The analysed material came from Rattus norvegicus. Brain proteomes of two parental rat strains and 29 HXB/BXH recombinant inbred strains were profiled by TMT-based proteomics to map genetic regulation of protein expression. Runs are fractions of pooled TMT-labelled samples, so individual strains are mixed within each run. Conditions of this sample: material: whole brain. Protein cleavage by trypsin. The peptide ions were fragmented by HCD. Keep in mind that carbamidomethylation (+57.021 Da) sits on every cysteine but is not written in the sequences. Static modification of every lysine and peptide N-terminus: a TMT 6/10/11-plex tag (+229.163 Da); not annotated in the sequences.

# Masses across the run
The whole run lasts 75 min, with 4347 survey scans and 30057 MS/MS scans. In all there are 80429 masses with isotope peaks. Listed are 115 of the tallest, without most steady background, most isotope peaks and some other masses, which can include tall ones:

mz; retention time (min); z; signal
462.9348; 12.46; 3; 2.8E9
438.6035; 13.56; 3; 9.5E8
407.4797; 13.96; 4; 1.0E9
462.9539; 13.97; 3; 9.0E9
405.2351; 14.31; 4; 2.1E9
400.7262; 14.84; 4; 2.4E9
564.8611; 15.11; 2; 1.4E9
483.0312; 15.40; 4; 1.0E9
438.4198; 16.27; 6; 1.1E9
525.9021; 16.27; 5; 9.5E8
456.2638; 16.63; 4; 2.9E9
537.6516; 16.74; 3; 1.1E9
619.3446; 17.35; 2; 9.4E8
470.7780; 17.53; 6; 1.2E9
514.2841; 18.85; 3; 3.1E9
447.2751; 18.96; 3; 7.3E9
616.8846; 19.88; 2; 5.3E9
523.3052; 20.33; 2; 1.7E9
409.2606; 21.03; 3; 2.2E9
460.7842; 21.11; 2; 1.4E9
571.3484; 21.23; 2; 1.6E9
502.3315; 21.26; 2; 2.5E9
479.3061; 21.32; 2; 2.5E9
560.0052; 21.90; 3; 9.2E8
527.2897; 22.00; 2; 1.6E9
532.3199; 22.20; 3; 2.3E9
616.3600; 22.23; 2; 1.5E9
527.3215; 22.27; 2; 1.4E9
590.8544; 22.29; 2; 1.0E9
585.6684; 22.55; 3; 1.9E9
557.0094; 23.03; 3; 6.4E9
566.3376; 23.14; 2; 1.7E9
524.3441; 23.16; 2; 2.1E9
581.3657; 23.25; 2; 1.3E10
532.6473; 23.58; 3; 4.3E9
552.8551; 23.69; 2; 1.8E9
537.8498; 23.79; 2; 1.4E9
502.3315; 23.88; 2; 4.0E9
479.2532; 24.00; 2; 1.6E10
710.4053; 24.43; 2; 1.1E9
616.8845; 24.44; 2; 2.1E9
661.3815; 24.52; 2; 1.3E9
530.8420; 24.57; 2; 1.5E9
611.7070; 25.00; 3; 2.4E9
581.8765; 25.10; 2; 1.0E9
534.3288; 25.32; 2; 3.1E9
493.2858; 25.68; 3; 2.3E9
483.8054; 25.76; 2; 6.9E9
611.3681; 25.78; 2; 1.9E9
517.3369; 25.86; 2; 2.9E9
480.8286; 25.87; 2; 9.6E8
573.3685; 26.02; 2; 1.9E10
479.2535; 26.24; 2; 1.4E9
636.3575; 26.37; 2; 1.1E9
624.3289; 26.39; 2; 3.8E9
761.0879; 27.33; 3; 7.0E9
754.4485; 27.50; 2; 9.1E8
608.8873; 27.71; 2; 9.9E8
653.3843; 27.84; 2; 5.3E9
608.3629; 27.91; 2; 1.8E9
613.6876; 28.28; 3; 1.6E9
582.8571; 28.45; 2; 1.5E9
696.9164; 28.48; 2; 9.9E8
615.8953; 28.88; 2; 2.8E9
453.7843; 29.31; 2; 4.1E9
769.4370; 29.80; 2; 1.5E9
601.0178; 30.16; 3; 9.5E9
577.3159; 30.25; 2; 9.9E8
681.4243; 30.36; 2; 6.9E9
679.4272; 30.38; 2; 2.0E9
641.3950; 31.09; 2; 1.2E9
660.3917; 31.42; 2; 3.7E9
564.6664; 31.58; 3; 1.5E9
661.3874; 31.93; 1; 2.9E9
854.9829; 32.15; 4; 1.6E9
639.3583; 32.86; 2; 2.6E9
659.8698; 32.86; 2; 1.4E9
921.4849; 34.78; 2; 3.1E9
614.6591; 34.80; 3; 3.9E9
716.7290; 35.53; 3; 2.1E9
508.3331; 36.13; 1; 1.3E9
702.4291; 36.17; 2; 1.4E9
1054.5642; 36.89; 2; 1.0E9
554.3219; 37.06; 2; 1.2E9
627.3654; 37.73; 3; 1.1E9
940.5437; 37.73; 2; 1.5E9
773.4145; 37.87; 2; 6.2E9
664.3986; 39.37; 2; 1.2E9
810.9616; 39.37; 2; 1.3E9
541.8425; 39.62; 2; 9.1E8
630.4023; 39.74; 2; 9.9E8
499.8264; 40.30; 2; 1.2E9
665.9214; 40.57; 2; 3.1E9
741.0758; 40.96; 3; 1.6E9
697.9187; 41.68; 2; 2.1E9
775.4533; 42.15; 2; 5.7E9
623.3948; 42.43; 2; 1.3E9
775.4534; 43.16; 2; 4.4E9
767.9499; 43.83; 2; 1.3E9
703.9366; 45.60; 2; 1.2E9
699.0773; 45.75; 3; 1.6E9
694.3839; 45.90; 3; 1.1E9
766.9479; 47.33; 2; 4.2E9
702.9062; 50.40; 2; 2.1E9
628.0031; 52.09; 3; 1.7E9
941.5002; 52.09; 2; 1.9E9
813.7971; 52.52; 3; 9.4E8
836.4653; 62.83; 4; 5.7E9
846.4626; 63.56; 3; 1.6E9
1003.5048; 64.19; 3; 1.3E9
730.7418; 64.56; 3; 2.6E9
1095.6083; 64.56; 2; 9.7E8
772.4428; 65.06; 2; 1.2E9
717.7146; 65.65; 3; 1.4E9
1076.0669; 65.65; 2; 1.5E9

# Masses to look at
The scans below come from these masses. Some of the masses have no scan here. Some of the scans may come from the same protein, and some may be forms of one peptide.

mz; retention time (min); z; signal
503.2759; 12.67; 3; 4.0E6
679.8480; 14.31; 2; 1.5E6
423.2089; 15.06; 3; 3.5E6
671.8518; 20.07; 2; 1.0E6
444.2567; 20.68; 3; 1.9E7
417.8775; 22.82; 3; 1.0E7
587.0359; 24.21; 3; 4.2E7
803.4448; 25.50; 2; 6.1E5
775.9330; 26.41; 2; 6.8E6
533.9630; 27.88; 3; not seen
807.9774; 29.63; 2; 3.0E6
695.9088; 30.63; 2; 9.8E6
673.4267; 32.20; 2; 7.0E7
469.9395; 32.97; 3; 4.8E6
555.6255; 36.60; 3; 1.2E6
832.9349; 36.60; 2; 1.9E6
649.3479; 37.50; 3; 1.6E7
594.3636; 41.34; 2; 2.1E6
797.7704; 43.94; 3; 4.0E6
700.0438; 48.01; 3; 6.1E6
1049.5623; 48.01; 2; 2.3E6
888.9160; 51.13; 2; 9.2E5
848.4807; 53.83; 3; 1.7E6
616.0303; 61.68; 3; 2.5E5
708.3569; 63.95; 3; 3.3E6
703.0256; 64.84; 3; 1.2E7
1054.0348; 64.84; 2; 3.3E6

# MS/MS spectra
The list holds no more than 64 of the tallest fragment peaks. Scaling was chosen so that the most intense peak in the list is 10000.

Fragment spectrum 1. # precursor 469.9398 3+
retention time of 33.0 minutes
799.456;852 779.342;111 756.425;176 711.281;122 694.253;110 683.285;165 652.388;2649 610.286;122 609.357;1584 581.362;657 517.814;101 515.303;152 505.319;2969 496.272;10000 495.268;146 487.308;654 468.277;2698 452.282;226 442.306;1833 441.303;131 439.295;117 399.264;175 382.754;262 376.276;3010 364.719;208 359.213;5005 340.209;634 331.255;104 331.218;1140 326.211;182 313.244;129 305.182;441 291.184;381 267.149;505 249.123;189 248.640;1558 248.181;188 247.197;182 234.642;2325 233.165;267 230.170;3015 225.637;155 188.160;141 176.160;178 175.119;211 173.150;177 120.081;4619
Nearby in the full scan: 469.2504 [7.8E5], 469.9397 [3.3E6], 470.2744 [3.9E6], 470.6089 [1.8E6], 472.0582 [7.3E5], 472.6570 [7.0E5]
Best hit: EHLFFEK
ID confidence: very strong, 99%
Close rivals: none in contention
Protein: Ribosomal protein S6 kinase (Rps6ka5, D3ZY17)
Annotation: b2 at 496.272 | b1 at 359.213 | F immonium at 120.081 | tag ion at 230.170 | y1 at 376.276 | y2 at 505.319 | a2 at 468.277 | y3 at 652.388 | b3 at 609.357 | b2^2 at 248.640 | a1 at 331.218 | y4 at 799.456 | a3 at 581.362 | y2-H2O at 487.308 | b3^2 at 305.182 | b4 at 756.425

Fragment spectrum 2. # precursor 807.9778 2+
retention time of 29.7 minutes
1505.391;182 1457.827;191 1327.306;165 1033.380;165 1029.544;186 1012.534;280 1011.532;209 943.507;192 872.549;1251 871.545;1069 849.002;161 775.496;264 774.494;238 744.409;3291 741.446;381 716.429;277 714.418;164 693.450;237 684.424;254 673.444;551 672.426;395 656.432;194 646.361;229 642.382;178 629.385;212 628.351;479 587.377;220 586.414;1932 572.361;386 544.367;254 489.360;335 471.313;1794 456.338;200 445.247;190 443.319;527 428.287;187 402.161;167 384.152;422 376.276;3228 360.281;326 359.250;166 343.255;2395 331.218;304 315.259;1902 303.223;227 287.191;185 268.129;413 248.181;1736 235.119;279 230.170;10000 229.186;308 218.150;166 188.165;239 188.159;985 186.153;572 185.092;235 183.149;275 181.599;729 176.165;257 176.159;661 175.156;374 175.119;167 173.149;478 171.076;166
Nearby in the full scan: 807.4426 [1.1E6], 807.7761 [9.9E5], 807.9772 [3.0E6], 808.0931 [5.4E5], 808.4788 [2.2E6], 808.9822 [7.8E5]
Best hit: LQTGDPTSPIK
ID confidence: very strong, 99%
Close rivals: none in contention
Protein: RCG42525 (Mtus2, A6K190)
Annotation: tag ion at 230.170 | b5 at 744.409 | y1 at 376.276 | b1 at 343.255 | y3 at 586.414 | a1 at 315.259 | b2 at 471.313 | y6 at 871.545 | y4 at 673.444 | a2 at 443.319 | b3 at 572.361 | y2 at 489.360 | a3 at 544.367 | y5 at 774.494 | internal SP at 185.092 | b4 at 629.385 | b8-H2O at 1011.532 | b8 at 1029.544 | internal QTGD at 402.161 | y1-NH3 at 359.250

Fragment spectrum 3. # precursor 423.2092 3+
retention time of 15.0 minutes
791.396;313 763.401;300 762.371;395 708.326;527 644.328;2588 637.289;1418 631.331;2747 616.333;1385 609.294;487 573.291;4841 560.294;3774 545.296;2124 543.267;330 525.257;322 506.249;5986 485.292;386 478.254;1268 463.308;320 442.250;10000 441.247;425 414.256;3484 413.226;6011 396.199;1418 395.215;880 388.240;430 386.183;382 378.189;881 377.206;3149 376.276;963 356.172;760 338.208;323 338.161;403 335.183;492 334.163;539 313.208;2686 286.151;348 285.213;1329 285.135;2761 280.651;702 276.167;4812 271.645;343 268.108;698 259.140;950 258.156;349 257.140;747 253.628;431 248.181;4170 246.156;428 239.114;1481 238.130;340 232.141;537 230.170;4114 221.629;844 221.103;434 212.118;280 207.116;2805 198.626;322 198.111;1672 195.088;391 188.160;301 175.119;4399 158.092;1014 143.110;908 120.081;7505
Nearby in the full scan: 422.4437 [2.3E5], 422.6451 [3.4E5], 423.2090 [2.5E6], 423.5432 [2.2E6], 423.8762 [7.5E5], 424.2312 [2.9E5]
Best hit: M[+15.9949]EMAFHTR
ID confidence: very strong, 99%
Close rivals: none in contention
Protein: Neurolysin, mitochondrial (Nln, P42676)
Annotation: b2-CH4SO at 442.250 | F immonium at 120.081 | y3 at 413.226 | b2 at 506.249 | b3-CH4SO at 573.291 | y2 at 276.167 | y1 at 175.119 | tag ion at 230.170 | y4 at 560.294 | b1 at 377.206 | y3^2 at 207.116 | internal FH at 285.135 | y5 at 631.331 | b4-CH4SO at 644.328 | y3-H2O^2 at 198.111 | internal HT at 239.114 | y3-NH3 at 396.199 | b3 at 637.289 | a2 at 478.254 | y1-NH3 at 158.092 | y2-NH3 at 259.140 | y3-H2O at 395.215 | internal AFH at 356.172 | internal FH-CO at 257.140 | y4^2 at 280.651 | b4 at 708.326 | a3 at 609.294 | internal HT-H2O at 221.103 | y6 at 762.371 | internal FHT at 386.183 | y2-H2O at 258.156 | y4-H2O^2 at 271.645 | y4-NH3 at 543.267 | b5-CH4SO at 791.396

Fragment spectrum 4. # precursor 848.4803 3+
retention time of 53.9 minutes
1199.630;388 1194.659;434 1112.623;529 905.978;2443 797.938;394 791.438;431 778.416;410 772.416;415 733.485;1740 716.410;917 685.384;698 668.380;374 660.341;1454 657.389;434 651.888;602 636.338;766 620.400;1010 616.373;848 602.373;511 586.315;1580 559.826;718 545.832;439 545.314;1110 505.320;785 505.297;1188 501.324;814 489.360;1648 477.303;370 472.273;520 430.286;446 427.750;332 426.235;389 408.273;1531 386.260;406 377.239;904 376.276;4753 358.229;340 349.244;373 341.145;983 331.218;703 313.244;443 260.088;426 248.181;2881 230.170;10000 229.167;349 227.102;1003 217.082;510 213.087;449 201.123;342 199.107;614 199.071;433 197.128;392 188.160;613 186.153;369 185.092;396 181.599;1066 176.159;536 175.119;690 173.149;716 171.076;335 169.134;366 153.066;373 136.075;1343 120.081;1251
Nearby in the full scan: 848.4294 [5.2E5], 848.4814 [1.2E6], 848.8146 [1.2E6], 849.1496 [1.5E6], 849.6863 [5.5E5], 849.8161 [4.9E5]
Best hit: TVDDTKLAEYTDLMLK
ID confidence: very strong, 99%
Close rivals: none in contention
Protein: Calbindin (Calb1, P07171)
Annotation: tag ion at 230.170 | y1 at 376.276 | b12^2 at 905.978 | y4 at 733.485 | y2 at 489.360 | b4 at 660.341 | Y immonium at 136.075 | b3 at 545.314 | y3 at 620.400 | b9^2 at 716.410 | b7^2 at 616.373 | b6^2 at 559.826 | b1 at 331.218 | b8^2 at 651.888 | y7 at 1112.623 | b2 at 430.286 | b10^2 at 797.938

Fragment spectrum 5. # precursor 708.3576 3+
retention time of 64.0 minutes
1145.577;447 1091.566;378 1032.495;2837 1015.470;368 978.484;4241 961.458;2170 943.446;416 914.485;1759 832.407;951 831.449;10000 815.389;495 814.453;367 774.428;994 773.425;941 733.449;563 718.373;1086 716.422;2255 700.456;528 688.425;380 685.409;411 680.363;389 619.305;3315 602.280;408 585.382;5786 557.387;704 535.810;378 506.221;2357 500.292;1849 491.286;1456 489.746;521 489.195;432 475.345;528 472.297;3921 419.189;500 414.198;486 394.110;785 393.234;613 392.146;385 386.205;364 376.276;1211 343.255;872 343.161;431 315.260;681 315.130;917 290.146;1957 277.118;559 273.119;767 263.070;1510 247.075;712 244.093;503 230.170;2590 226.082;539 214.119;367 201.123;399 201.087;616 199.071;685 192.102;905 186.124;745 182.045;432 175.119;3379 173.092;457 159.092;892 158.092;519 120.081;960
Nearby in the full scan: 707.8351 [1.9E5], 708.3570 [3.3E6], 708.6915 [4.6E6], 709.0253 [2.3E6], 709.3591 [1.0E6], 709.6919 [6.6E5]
Best hit: LELMDM[+15.9949]IAENVLSEDR
ID confidence: very strong, 99%
Close rivals: none in contention
Protein: Vacuolar protein sorting-associated protein 33A (Vps33a, Q63615)
Annotation: b5 at 831.449 | b3 at 585.382 | b6 at 978.484 | b2 at 472.297 | y1 at 175.119 | y5 at 619.305 | y9 at 1032.495 | tag ion at 230.170 | y4 at 506.221 | b4 at 716.422 | y8 at 961.458 | y2 at 290.146 | b6-CH4SO at 914.485 | internal DM[+15.9949] at 263.070 | y6 at 718.373 | internal AEN at 315.130 | b1 at 343.255 | internal MDM[+15.9949] at 394.110 | y2-NH3 at 273.119 | internal NV-CO at 186.124 | internal MD at 247.075 | a3 at 557.387 | a1 at 315.260 | internal AE at 201.087 | internal EN-H2O at 226.082 | y1-NH3 at 158.092 | internal EN at 244.093 | y3 at 419.189 | y7-NH3 at 815.389 | internal AENV at 414.198 | internal AE-CO at 173.092 | y10 at 1145.577 | y4-NH3 at 489.195 | internal ENV at 343.161 | y8-H2O at 943.446 | y5-NH3 at 602.280 | internal LS at 201.123 | a4 at 688.425 | b7 at 1091.566 | y9-NH3 at 1015.470 | internal NV at 214.119

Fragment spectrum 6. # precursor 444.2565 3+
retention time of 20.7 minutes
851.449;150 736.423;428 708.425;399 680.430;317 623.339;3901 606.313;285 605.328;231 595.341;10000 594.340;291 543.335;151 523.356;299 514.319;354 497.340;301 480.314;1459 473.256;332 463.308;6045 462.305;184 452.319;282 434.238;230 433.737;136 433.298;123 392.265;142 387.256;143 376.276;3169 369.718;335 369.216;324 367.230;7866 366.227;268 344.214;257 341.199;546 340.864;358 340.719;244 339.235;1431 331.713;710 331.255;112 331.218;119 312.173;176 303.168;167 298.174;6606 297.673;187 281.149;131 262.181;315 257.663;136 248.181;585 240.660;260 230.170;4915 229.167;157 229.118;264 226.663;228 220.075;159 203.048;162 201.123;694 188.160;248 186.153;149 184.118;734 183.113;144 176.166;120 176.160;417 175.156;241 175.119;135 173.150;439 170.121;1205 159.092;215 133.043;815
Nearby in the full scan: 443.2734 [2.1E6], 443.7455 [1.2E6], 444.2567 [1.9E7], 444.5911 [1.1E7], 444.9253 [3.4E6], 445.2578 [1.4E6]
Best hit: HLDICSK
ID confidence: very strong, 99%
Close rivals: none in contention
Protein: RCG27287, isoform CRA_a (Slc12a6, A6HP46)
Annotation: b3 at 595.341 | b1 at 367.230 | b3^2 at 298.174 | y2 at 463.308 | tag ion at 230.170 | y3 at 623.339 | y1 at 376.276 | b2 at 480.314 | a1 at 339.235 | C(cam) immonium at 133.043 | b1^2 at 184.118 | internal LD-CO at 201.123 | y4 at 736.423 | b4 at 708.425 | a4 at 680.430 | y3-NH3 at 606.313 | a2 at 452.319 | internal LD at 229.118 | b2^2 at 240.660 | y3-H2O at 605.328 | b2-H2O at 462.305 | y3^2 at 312.173 | y3-H2O^2 at 303.168 | y5 at 851.449

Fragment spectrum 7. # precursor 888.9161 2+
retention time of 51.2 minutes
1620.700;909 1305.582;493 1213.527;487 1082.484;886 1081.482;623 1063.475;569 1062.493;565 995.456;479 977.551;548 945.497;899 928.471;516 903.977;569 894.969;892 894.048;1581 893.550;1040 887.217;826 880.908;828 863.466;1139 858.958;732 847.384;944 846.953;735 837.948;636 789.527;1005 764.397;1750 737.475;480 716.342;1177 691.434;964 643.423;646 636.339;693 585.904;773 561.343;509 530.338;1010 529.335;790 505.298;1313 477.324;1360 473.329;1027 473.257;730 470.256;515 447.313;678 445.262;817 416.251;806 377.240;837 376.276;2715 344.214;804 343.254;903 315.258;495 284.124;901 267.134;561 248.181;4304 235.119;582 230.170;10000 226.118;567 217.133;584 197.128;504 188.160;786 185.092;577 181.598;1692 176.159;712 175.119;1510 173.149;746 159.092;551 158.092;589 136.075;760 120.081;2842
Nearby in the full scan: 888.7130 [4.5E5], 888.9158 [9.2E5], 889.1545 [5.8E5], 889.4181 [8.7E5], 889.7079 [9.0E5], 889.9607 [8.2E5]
Best hit: NENEMFSMVFSGR
ID confidence: very strong, 99%
Close rivals: none in contention
Protein: V-type proton ATPase 116 kDa subunit a 1 (Atp6v0a1, P25286)
Annotation: tag ion at 230.170 | F immonium at 120.081 | y1 at 175.119 | b4 at 716.342 | b5 at 847.384 | a2 at 445.262 | b1 at 344.214 | b2 at 473.257 | b7 at 1081.482 | y1-NH3 at 158.092 | b7-H2O at 1063.475

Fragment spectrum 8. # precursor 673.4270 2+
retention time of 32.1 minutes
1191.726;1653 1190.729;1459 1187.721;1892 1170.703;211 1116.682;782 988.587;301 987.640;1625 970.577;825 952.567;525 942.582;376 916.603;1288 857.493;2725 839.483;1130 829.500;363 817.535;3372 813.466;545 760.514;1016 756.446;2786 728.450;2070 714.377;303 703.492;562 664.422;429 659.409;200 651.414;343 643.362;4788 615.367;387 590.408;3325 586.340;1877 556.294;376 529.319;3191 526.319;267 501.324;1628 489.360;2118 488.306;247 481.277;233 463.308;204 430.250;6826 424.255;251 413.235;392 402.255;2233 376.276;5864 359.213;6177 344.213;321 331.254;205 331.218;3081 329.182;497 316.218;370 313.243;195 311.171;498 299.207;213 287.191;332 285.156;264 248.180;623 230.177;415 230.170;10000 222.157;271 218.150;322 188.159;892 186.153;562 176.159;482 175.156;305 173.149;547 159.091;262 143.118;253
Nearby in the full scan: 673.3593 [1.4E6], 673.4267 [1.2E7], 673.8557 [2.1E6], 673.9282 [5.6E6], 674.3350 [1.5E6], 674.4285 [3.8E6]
Best hit: EAVGGITIK
ID confidence: very strong, 99%
Close rivals: none in contention
Protein: Metabotropic glutamate receptor 5 (Grm5, P31424)
Annotation: tag ion at 230.170 | b2 at 430.250 | b1 at 359.213 | y1 at 376.276 | b5 at 643.362 | y6 at 817.535 | y3 at 590.408 | b3 at 529.319 | a1 at 331.218 | b6 at 756.446 | b7 at 857.493 | a2 at 402.255 | y2 at 489.360 | a6 at 728.450 | b4 at 586.340 | a3 at 501.324 | y8 at 987.640 | y7 at 916.603 | b7-H2O at 839.483 | y5 at 760.514 | b8 at 970.577 | y4 at 703.492 | b8-H2O at 952.567 | internal GGIT at 329.182 | parent-H2O^2 at 664.422 | a5 at 615.367 | a8 at 942.582 | a7 at 829.500 | internal AVGG at 285.156

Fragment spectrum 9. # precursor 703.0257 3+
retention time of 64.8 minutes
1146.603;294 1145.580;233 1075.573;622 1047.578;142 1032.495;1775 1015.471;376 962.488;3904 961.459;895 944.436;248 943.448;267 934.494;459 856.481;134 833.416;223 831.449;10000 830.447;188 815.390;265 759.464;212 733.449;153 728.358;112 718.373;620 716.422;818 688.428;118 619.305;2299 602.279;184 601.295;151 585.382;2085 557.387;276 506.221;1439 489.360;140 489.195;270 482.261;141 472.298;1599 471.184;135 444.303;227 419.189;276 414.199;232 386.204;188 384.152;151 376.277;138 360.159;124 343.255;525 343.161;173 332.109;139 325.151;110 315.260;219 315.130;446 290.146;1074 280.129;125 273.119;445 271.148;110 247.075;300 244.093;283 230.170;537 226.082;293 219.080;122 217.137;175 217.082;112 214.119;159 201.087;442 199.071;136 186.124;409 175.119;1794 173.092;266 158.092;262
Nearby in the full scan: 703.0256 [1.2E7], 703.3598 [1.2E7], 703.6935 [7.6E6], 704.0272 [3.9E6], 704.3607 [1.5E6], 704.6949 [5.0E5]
Compared with scan 5, this peptide measures about 16.00 Da lighter. Recurring here: that scan's y2, y3, y4, y5, y6, y8, y9 and y10. Moved by the same mass: scan 5's b6 to 962.488, b7 to 1075.573.
Best hit: LELMDMIAENVLSEDR
ID confidence: very strong, 99%
Close rivals: none in contention
Protein: Vacuolar protein sorting-associated protein 33A (Vps33a, Q63615)
Annotation: b5 at 831.449 | b6 at 962.488 | y5 at 619.305 | b3 at 585.382 | y1 at 175.119 | y9 at 1032.495 | b2 at 472.298 | y4 at 506.221 | y2 at 290.146 | y8 at 961.459 | b4 at 716.422 | b7 at 1075.573 | y6 at 718.373 | tag ion at 230.170 | b1 at 343.255 | a6 at 934.494 | internal AEN at 315.130 | y2-NH3 at 273.119 | internal AE at 201.087 | internal NV-CO at 186.124 | y9-NH3 at 1015.471 | internal MD at 247.075 | b8 at 1146.603 | internal EN-H2O at 226.082 | internal EN at 244.093 | a3 at 557.387 | y3 at 419.189 | y4-NH3 at 489.195 | y8-H2O at 943.448 | internal AE-CO at 173.092 | y7-NH3 at 815.390 | y1-NH3 at 158.092 | y8-NH3 at 944.436 | y10 at 1145.580 | internal AENV at 414.199 | a2 at 444.303 | a1 at 315.260 | y5-NH3 at 602.279 | internal ENV at 343.161 | internal NV at 214.119 | y5-H2O at 601.295 | a7 at 1047.578 | internal SED at 332.109 | internal SE-H2O at 199.071 | internal LMD at 360.159 | internal MD-CO at 219.080 | a4 at 688.428 | internal SE at 217.082 | internal ENV-H2O at 325.151

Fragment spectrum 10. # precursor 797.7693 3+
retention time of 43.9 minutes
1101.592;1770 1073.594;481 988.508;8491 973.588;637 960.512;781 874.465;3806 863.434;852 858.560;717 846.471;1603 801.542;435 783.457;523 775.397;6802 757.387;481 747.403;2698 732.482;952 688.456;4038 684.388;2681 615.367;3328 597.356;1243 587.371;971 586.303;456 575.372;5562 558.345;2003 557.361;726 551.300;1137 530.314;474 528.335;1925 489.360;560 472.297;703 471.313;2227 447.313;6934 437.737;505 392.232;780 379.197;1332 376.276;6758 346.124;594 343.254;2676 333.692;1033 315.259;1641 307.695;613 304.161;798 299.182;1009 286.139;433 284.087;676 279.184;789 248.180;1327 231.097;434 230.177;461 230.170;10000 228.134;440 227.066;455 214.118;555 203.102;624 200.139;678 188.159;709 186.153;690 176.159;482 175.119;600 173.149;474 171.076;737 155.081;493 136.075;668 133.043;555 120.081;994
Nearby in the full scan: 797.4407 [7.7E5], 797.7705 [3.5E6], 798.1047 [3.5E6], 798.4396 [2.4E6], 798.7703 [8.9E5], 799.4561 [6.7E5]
Best hit: LQGSCVNISTEDGLLQAK
ID confidence: very strong, 99%
Close rivals: none in contention
Protein: Family with sequence similarity 185, member A (Fam185a, A0A8I6A565)
Annotation: tag ion at 230.170 | b7 at 988.508 | y2 at 447.313 | b5 at 775.397 | y1 at 376.276 | y3 at 575.372 | y4 at 688.456 | b6 at 874.465 | b4 at 615.367 | a5 at 747.403 | b1 at 343.254 | b2 at 471.313 | y3-NH3 at 558.345 | b3 at 528.335 | b8 at 1101.592 | a1 at 315.259 | a6 at 846.471 | b4-H2O at 597.356 | a4 at 587.371 | a7 at 960.512 | y3-H2O at 557.361 | y6 at 858.560 | internal NI-CO at 200.139 | y7 at 973.588 | internal TE-CO at 203.102 | internal TED at 346.124 | C(cam) immonium at 133.043 | internal VN at 214.118 | b5-H2O at 757.387 | a8 at 1073.594 | internal NI at 228.134 | y5 at 801.542 | internal TE at 231.097 | internal DGL at 286.139

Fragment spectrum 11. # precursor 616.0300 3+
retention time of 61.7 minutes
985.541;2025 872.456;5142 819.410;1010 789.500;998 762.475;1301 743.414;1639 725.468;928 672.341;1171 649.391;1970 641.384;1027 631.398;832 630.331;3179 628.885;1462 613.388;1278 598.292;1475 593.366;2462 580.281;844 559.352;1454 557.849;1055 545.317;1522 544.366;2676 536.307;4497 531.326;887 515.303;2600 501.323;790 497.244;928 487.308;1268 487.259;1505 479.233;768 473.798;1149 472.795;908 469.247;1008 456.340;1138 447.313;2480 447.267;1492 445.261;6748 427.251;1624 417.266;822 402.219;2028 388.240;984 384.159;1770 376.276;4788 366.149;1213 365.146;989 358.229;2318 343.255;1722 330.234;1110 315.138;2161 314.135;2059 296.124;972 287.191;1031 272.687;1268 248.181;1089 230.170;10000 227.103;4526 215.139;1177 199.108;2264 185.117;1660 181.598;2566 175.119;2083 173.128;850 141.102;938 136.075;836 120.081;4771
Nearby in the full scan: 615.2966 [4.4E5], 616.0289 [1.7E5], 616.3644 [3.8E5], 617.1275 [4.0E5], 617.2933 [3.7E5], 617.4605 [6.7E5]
Best hit: GDLDLELVLLCK
ID confidence: very strong, 99%
Close rivals: none in contention
Protein: Interleukin enhancer-binding factor 3 (Ilf3, Q9JIL3)
Annotation: tag ion at 230.170 | b6 at 872.456 | y1 at 376.276 | y2 at 536.307 | b4 at 630.331 | b3 at 515.303 | b2 at 402.219 | b7 at 985.541 | y3 at 649.391 | b5 at 743.414 | y4 at 762.475 | a3 at 487.308 | b1 at 287.191

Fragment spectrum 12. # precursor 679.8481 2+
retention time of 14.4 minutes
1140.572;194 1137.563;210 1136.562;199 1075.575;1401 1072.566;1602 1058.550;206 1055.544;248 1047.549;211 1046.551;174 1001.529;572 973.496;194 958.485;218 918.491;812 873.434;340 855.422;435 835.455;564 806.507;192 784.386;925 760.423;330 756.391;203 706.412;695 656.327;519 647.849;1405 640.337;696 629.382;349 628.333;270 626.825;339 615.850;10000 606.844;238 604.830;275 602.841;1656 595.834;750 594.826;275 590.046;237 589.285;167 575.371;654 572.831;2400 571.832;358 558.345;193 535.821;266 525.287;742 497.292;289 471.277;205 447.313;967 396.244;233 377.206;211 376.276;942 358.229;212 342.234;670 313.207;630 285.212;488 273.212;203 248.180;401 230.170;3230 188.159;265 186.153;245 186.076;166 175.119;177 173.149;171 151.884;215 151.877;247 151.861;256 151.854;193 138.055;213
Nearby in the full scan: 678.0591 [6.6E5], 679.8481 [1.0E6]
Best hit: M[+15.9949]M[+15.9949]EMQAK
ID confidence: strong, 90%
Close rivals: none in contention
Protein: Kinesin-like protein (Kif3a, A0A8I6AP89)
Annotation: tag ion at 230.170 | parent-CH4SO^2 at 647.849 | y2 at 447.313 | y1 at 376.276 | y6-CH4SO at 918.491 | y4 at 706.412 | y3 at 575.371 | y5 at 835.455 | b1 at 377.206 | y3-NH3 at 558.345 | b3-CH4SO at 589.285

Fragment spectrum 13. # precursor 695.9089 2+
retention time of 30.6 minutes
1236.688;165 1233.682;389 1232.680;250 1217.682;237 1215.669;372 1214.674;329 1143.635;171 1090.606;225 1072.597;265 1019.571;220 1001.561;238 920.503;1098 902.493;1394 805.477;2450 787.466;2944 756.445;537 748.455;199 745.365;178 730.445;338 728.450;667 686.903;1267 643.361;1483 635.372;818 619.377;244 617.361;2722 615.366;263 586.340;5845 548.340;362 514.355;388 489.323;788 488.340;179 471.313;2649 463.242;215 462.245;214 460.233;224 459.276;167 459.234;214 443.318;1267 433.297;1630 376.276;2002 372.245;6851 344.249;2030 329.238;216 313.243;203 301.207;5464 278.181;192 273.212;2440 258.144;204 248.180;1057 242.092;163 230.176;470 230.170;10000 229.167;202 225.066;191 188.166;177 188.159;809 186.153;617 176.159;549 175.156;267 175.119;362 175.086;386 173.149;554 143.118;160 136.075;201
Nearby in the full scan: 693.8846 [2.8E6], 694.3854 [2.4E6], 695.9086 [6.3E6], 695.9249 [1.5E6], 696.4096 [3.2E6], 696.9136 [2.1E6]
Best hit: AGLDGSERK
ID confidence: weak, 40%
Close rivals: anything else - weak, 60%
Protein: Nidogen-2 (Nid2, B5DFC9), if the peptide is right
Annotation: tag ion at 230.170 | b4 at 586.340 | b1 at 301.207 | y5-H2O at 787.466 | b3 at 471.313 | y5 at 805.477 | a1 at 273.212 | y1 at 376.276 | b5 at 643.361 | y6-H2O at 902.493 | a3 at 443.318 | parent-H2O^2 at 686.903 | y6 at 920.503 | y4-H2O at 730.445 | y8-H2O at 1072.597 | a5 at 615.366 | y8 at 1090.606 | y4 at 748.455

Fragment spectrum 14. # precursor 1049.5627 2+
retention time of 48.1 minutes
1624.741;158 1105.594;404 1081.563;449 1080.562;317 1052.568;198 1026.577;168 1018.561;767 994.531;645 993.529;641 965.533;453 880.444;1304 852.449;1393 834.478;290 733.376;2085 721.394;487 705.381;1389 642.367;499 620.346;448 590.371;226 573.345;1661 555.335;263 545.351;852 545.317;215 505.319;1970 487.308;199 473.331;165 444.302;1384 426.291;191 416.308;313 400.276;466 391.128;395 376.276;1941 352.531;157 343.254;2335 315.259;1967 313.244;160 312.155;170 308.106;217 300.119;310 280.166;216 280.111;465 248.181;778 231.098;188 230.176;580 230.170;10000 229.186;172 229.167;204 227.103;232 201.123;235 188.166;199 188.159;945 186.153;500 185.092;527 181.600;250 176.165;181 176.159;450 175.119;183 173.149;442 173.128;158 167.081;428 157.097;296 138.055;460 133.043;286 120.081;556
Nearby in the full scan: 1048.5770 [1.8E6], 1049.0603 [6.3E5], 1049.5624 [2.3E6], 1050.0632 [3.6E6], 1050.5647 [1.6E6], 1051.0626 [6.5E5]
Best hit: LTECFLSPSLTDEK
ID confidence: very strong, 99%
Close rivals: none in contention
Protein: cAMP and cAMP-inhibited cGMP 3',5'-cyclic phosphodiesterase 10A (Pde10a, Q9QYJ6)
Annotation: tag ion at 230.170 | b1 at 343.254 | b4 at 733.376 | y2 at 505.319 | a1 at 315.259 | y1 at 376.276 | b3 at 573.345 | a5 at 852.449 | a4 at 705.381 | b2 at 444.302 | b5 at 880.444 | a3 at 545.351 | y7 at 1018.561 | b6 isotope at 994.531 | b6 at 993.529 | F immonium at 120.081 | internal SP at 185.092 | y4 at 721.394 | internal CF-CO at 280.111 | a6 at 965.533 | y3 at 620.346 | internal SP-H2O at 167.081 | y8 at 1105.594 | internal TEC at 391.128 | b7 at 1080.562 | a2 at 416.308 | internal SP-CO at 157.097 | y5 at 834.478 | C(cam) immonium at 133.043 | b3-H2O at 555.335 | internal LS at 201.123 | internal CF at 308.106 | y2-H2O at 487.308 | a7 at 1052.568 | b2-H2O at 426.291 | internal TE at 231.098 | internal LS-CO at 173.128

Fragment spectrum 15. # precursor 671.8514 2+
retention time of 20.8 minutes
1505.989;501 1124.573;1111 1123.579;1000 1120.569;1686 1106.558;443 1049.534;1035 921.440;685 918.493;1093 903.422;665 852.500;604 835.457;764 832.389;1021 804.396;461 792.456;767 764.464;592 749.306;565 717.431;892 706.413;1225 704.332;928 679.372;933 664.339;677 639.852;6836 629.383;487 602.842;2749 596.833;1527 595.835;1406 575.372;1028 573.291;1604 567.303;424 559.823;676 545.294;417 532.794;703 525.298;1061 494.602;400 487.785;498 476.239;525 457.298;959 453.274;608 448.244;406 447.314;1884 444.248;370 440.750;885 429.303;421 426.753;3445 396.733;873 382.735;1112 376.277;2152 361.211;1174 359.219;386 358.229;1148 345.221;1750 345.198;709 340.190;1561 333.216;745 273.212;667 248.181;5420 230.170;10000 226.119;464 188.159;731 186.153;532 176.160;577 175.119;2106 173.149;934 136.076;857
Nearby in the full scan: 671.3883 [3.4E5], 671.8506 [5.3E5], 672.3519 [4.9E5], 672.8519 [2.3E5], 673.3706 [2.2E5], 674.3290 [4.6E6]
Relative to scan 12, this peptide measures about 15.99 Da lighter. Recurring here: that scan's y1, y2, y3, y4 and y5. Shifted by that mass: scan 12's b1 to 361.211.
Best hit: MM[+15.9949]EMQAK
ID confidence: strong, 85%
Close rivals: anything else - very weak, 15%
Protein: Kinesin-like protein (Kif3a, A0A8I6AP89)
Annotation: tag ion at 230.170 | parent-CH4SO^2 at 639.852 | y1 at 376.277 | y2 at 447.314 | b3-CH4SO at 573.291 | y4 at 706.413 | b1 at 361.211 | y6-CH4SO at 918.493 | y3 at 575.372 | b5-CH4SO at 832.389 | b4-CH4SO at 704.332 | y5 at 835.457 | a1 at 333.216 | y4-NH3^2 at 345.198 | b6-CH4SO at 903.422 | y2-H2O at 429.303 | b2-CH4SO at 444.248

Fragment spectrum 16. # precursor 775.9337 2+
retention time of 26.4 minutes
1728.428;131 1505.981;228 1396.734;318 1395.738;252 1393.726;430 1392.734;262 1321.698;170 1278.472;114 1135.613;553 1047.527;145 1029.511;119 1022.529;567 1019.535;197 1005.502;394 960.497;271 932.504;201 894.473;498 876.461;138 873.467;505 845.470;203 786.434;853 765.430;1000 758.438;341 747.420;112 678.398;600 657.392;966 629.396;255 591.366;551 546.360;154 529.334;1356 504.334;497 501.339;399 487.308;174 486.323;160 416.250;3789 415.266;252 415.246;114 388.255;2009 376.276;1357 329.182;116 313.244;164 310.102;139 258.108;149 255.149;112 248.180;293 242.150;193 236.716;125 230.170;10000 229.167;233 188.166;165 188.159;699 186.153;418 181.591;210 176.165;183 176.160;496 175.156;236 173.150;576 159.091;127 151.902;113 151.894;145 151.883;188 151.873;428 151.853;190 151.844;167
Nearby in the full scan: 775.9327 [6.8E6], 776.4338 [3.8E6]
Best hit: WIQESSSQK
ID confidence: very strong, 99%
Close rivals: none in contention
Protein: Reelin (Reln, P58751)
Annotation: tag ion at 230.170 | b1 at 416.250 | a1 at 388.255 | y1 at 376.276 | b2 at 529.334 | y5 at 765.430 | b3 at 657.392 | b4 at 786.434 | y4 at 678.398 | y7 at 1022.529 | y8 at 1135.613 | y3 at 591.366 | b5 at 873.467 | y6 at 894.473 | y2 at 504.334 | a2 at 501.339 | y7-NH3 at 1005.502 | a4 at 758.438 | b6 at 960.497 | a3 at 629.396 | a5 at 845.470 | a6 at 932.504 | a7 at 1019.535 | internal IQ at 242.150 | y2-NH3 at 487.308 | y2-H2O at 486.323 | internal QE at 258.108 | b7 at 1047.527 | y6-H2O at 876.461 | W immonium at 159.091 | b7-H2O at 1029.511 | y5-H2O at 747.420

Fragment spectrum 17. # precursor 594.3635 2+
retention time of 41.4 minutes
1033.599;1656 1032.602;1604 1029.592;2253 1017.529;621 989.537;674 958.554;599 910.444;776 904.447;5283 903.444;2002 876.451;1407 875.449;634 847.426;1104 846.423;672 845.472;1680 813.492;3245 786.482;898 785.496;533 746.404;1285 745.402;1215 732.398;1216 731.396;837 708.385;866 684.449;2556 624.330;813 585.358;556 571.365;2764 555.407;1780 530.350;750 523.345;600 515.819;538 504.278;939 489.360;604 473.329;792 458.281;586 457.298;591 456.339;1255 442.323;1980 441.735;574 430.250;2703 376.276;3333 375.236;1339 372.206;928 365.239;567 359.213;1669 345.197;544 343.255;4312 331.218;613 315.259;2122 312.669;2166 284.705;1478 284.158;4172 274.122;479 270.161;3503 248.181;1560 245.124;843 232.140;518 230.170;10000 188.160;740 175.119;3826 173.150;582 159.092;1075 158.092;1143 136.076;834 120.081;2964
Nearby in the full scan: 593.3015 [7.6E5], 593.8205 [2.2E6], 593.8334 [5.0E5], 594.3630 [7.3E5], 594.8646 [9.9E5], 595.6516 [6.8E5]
Best hit: LVLEELSR
ID confidence: very strong, 99%
Close rivals: none in contention
Protein: Endoribonuclease YbeY (Ybey, A6JKD1)
Annotation: tag ion at 230.170 | b1 at 343.255 | y1 at 175.119 | b5 at 813.492 | b4 at 684.449 | a1 at 315.259 | b2 at 442.323 | b3 at 555.407 | y7 at 845.472 | y3 at 375.236 | y6 at 746.404 | y1-NH3 at 158.092 | y4 at 504.278 | y2-NH3 at 245.124 | parent-H2O^2 at 585.358 | a5 at 785.496

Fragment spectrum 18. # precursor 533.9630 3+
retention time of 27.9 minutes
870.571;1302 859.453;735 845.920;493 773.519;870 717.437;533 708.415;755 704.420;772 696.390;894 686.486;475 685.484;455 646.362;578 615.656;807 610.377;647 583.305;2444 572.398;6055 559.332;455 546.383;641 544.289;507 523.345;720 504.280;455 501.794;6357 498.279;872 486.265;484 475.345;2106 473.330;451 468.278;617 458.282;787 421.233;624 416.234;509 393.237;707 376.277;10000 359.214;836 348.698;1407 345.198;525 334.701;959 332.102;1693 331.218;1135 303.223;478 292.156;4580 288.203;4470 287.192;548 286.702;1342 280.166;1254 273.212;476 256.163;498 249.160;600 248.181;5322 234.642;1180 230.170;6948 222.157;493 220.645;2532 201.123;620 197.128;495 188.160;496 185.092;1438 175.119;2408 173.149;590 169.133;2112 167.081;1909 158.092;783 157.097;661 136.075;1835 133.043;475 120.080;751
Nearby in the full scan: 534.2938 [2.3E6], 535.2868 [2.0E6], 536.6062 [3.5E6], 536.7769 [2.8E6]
Best hit: not identified

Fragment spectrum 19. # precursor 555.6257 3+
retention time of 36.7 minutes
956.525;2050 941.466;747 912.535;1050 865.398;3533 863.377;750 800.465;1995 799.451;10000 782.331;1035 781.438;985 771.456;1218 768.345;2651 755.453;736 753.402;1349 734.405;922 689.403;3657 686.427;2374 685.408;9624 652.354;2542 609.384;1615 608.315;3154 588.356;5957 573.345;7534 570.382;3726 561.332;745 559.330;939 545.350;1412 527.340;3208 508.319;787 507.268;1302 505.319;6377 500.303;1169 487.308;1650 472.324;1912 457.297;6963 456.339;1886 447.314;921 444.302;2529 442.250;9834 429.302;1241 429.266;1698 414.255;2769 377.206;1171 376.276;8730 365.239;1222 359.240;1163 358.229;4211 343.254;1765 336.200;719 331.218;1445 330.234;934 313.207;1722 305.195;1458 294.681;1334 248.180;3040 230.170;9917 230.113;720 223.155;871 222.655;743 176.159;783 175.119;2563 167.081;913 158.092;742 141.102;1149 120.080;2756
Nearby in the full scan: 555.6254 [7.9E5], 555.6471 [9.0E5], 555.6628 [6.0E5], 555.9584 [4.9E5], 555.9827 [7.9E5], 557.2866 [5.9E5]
Best hit: TLELNPCTGFQR
ID confidence: very strong, 99%
Close rivals: none in contention
Protein: Poly(A)-specific ribonuclease PARN (Parn, A0A8J8Y7Y5)
Annotation: tag ion at 230.170 | b3 at 573.345 | y7 at 865.398 | y5 at 608.315 | F immonium at 120.080 | y6 at 768.345 | y1 at 175.119 | b2 at 444.302 | b4 at 686.427 | b5 at 800.465 | b1 at 331.218 | a3 at 545.350 | y4 at 507.268 | y1-NH3 at 158.092

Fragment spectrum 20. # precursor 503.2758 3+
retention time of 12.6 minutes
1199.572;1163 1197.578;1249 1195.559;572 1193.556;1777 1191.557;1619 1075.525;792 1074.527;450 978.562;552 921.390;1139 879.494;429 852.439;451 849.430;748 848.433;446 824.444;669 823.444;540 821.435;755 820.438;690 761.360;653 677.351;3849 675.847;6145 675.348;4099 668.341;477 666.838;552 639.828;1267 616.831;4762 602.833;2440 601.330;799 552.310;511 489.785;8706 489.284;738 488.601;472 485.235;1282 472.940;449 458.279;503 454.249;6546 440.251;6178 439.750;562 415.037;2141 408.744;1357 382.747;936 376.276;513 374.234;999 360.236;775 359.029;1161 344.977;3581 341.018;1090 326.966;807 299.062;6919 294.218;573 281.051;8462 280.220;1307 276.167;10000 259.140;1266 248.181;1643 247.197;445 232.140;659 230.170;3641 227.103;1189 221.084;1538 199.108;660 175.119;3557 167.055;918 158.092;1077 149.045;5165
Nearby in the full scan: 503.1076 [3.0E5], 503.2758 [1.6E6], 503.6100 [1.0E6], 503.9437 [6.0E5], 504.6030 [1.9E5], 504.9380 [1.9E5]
Best hit: KCCVPETR
ID confidence: very strong, 99%
Close rivals: none in contention
Protein: Neurolysin, mitochondrial (Nln, P42676)
Annotation: y2 at 276.167 | b3^2 at 454.249 | b6^2 at 616.831 | tag ion at 230.170 | y1 at 175.119 | y4-NH3 at 485.235 | y2-NH3 at 259.140 | y7 at 921.390 | y1-NH3 at 158.092 | b2^2 at 374.234 | y5 at 601.330 | y6 at 761.360 | b1^2 at 294.218 | b5^2 at 552.310 | a3 at 879.494

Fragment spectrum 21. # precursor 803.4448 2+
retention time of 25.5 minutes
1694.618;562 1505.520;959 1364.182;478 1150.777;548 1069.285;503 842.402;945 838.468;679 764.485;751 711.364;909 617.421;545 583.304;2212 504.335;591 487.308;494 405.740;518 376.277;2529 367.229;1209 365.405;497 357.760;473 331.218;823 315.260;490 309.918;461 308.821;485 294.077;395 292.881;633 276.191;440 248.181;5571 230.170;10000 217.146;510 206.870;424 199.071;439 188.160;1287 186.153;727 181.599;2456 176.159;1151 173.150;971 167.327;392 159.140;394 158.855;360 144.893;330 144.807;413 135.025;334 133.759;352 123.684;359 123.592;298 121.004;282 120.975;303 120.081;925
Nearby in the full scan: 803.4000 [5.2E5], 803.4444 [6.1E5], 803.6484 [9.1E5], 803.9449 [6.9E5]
Best hit: HTDQMFLQK
ID confidence: very strong, 99%
Close rivals: none in contention
Protein: Protein phosphatase 1F (Ppm1f, Q9WVR7)
Annotation: tag ion at 230.170 | y1 at 376.277 | b3 at 583.304 | b1 at 367.229 | b5 at 842.402 | F immonium at 120.081 | b4 at 711.364 | y4 at 764.485 | y2 at 504.335 | y3 at 617.421 | y2-NH3 at 487.308

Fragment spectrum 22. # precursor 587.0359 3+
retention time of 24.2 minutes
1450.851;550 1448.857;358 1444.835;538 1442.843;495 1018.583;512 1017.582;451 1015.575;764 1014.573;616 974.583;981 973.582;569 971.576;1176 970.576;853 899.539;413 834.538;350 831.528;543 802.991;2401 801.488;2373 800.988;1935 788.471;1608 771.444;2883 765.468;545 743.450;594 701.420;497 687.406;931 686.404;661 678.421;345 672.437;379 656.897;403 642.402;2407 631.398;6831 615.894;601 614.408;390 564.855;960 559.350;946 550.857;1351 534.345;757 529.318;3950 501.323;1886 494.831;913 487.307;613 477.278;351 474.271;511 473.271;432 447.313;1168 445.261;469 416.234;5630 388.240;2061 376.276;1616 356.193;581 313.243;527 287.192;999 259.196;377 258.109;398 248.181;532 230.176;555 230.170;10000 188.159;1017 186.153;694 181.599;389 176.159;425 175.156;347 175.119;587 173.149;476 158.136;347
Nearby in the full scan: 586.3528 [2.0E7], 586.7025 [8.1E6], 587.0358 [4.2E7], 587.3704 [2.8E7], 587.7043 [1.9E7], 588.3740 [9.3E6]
Best hit: GEIIEKPSAK
ID confidence: very strong, 99%
Close rivals: none in contention
Protein: RCG27287, isoform CRA_a (Slc12a6, A6HP46)
Annotation: tag ion at 230.170 | y4 at 631.398 | b2 at 416.234 | b3 at 529.318 | b5 at 771.444 | b4 at 642.402 | a2 at 388.240 | a3 at 501.323 | y1 at 376.276 | y2 at 447.313 | b1 at 287.192 | b6^2 at 564.855 | y6^2 at 559.350 | y5^2 at 494.831 | y3 at 534.345 | internal EK at 487.307 | y7^2 at 615.894 | a5 at 743.450 | b8^2 at 656.897 | a4 at 614.408 | y8^2 at 672.437 | a1 at 259.196

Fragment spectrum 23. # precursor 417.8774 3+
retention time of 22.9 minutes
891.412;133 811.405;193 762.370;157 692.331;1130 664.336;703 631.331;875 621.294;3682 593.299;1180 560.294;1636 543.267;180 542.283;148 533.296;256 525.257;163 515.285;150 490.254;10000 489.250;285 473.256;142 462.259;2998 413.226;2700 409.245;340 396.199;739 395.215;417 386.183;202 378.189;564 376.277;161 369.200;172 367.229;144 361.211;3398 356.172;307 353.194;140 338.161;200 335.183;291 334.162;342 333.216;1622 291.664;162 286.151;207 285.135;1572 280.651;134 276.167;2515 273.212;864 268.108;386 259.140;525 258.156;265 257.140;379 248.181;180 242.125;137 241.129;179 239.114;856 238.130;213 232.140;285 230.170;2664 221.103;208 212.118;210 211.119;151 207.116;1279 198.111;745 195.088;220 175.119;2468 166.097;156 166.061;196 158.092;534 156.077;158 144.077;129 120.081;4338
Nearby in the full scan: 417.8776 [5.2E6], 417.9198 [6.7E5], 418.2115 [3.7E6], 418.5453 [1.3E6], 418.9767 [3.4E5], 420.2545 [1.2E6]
Relative to scan 3, this peptide measures about 16.00 Da lighter. Recurring here: scan 3's y1, y2, y3, y3^2, y4, y4^2, y5 and y6. Moved by the same mass: scan 3's b1 to 361.211, b2 to 490.254, b3 to 621.294, b4 to 692.331.
Best hit: MEMAFHTR
ID confidence: very strong, 99%
Close rivals: none in contention
Protein: Neurolysin, mitochondrial (Nln, P42676)
Annotation: b2 at 490.254 | F immonium at 120.081 | b3 at 621.294 | b1 at 361.211 | a2 at 462.259 | y3 at 413.226 | tag ion at 230.170 | y2 at 276.167 | y1 at 175.119 | y4 at 560.294 | a1 at 333.216 | internal FH at 285.135 | y3^2 at 207.116 | a3 at 593.299 | b4 at 692.331 | y5 at 631.331 | internal HT at 239.114 | y3-H2O^2 at 198.111 | y3-NH3 at 396.199 | a4 at 664.336 | y1-NH3 at 158.092 | y2-NH3 at 259.140 | y3-H2O at 395.215 | internal FH-CO at 257.140 | internal AFH at 356.172 | y2-H2O at 258.156 | internal HT-H2O at 221.103 | internal FHT at 386.183 | y4-NH3 at 543.267 | y6 at 762.370 | internal HT-CO at 211.119 | y4-H2O at 542.283 | y4^2 at 280.651 | y7 at 891.412

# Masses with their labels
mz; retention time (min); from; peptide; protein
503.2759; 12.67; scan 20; KCCVPETR; Nln
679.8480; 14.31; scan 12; M[+15.9949]M[+15.9949]EMQAK; Kif3a
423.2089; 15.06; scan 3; M[+15.9949]EMAFHTR; Nln
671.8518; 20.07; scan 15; MM[+15.9949]EMQAK; Kif3a
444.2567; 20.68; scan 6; HLDICSK; Slc12a6
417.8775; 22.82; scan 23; MEMAFHTR; Nln
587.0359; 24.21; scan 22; GEIIEKPSAK; Slc12a6
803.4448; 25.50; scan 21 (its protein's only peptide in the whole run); HTDQMFLQK; Ppm1f (rests on one peptide)
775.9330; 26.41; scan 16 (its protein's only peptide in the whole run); WIQESSSQK; Reln (rests on one peptide)
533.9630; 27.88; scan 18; unlabelled; -
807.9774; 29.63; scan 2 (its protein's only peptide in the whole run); LQTGDPTSPIK; Mtus2 (rests on one peptide)
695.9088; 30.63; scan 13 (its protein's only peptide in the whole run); AGLDGSERK (only a guess); Nid2, if the peptide is right (rests on one peptide)
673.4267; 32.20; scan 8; EAVGGITIK; Grm5
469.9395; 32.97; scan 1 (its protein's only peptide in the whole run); EHLFFEK; Rps6ka5 (rests on one peptide)
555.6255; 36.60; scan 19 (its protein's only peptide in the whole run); TLELNPCTGFQR; Parn (rests on one peptide)
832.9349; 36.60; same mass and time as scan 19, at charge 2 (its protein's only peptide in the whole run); TLELNPCTGFQR; Parn (rests on one peptide)
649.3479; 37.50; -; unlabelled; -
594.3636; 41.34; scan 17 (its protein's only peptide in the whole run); LVLEELSR; Ybey (rests on one peptide)
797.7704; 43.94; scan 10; LQGSCVNISTEDGLLQAK; Fam185a
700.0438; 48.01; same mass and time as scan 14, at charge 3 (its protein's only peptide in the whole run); LTECFLSPSLTDEK; Pde10a (rests on one peptide)
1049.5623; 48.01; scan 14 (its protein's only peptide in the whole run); LTECFLSPSLTDEK; Pde10a (rests on one peptide)
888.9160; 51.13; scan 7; NENEMFSMVFSGR; Atp6v0a1
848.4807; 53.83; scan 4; TVDDTKLAEYTDLMLK; Calb1
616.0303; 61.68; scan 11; GDLDLELVLLCK; Ilf3
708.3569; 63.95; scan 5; LELMDM[+15.9949]IAENVLSEDR; Vps33a
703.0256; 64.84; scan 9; LELMDMIAENVLSEDR; Vps33a
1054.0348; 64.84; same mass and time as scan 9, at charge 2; LELMDMIAENVLSEDR; Vps33a

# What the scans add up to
- Scans 3, 20 and 23: 2 peptides of Neurolysin, mitochondrial (Nln, P42676). These scans cover residues 254-261 and 264-271 of its 704 residues.
- Scans 6 and 22: 2 peptides of RCG27287, isoform CRA_a (Slc12a6, A6HP46). These scans cover residues 386-392 and 455-464 of its 1150 residues.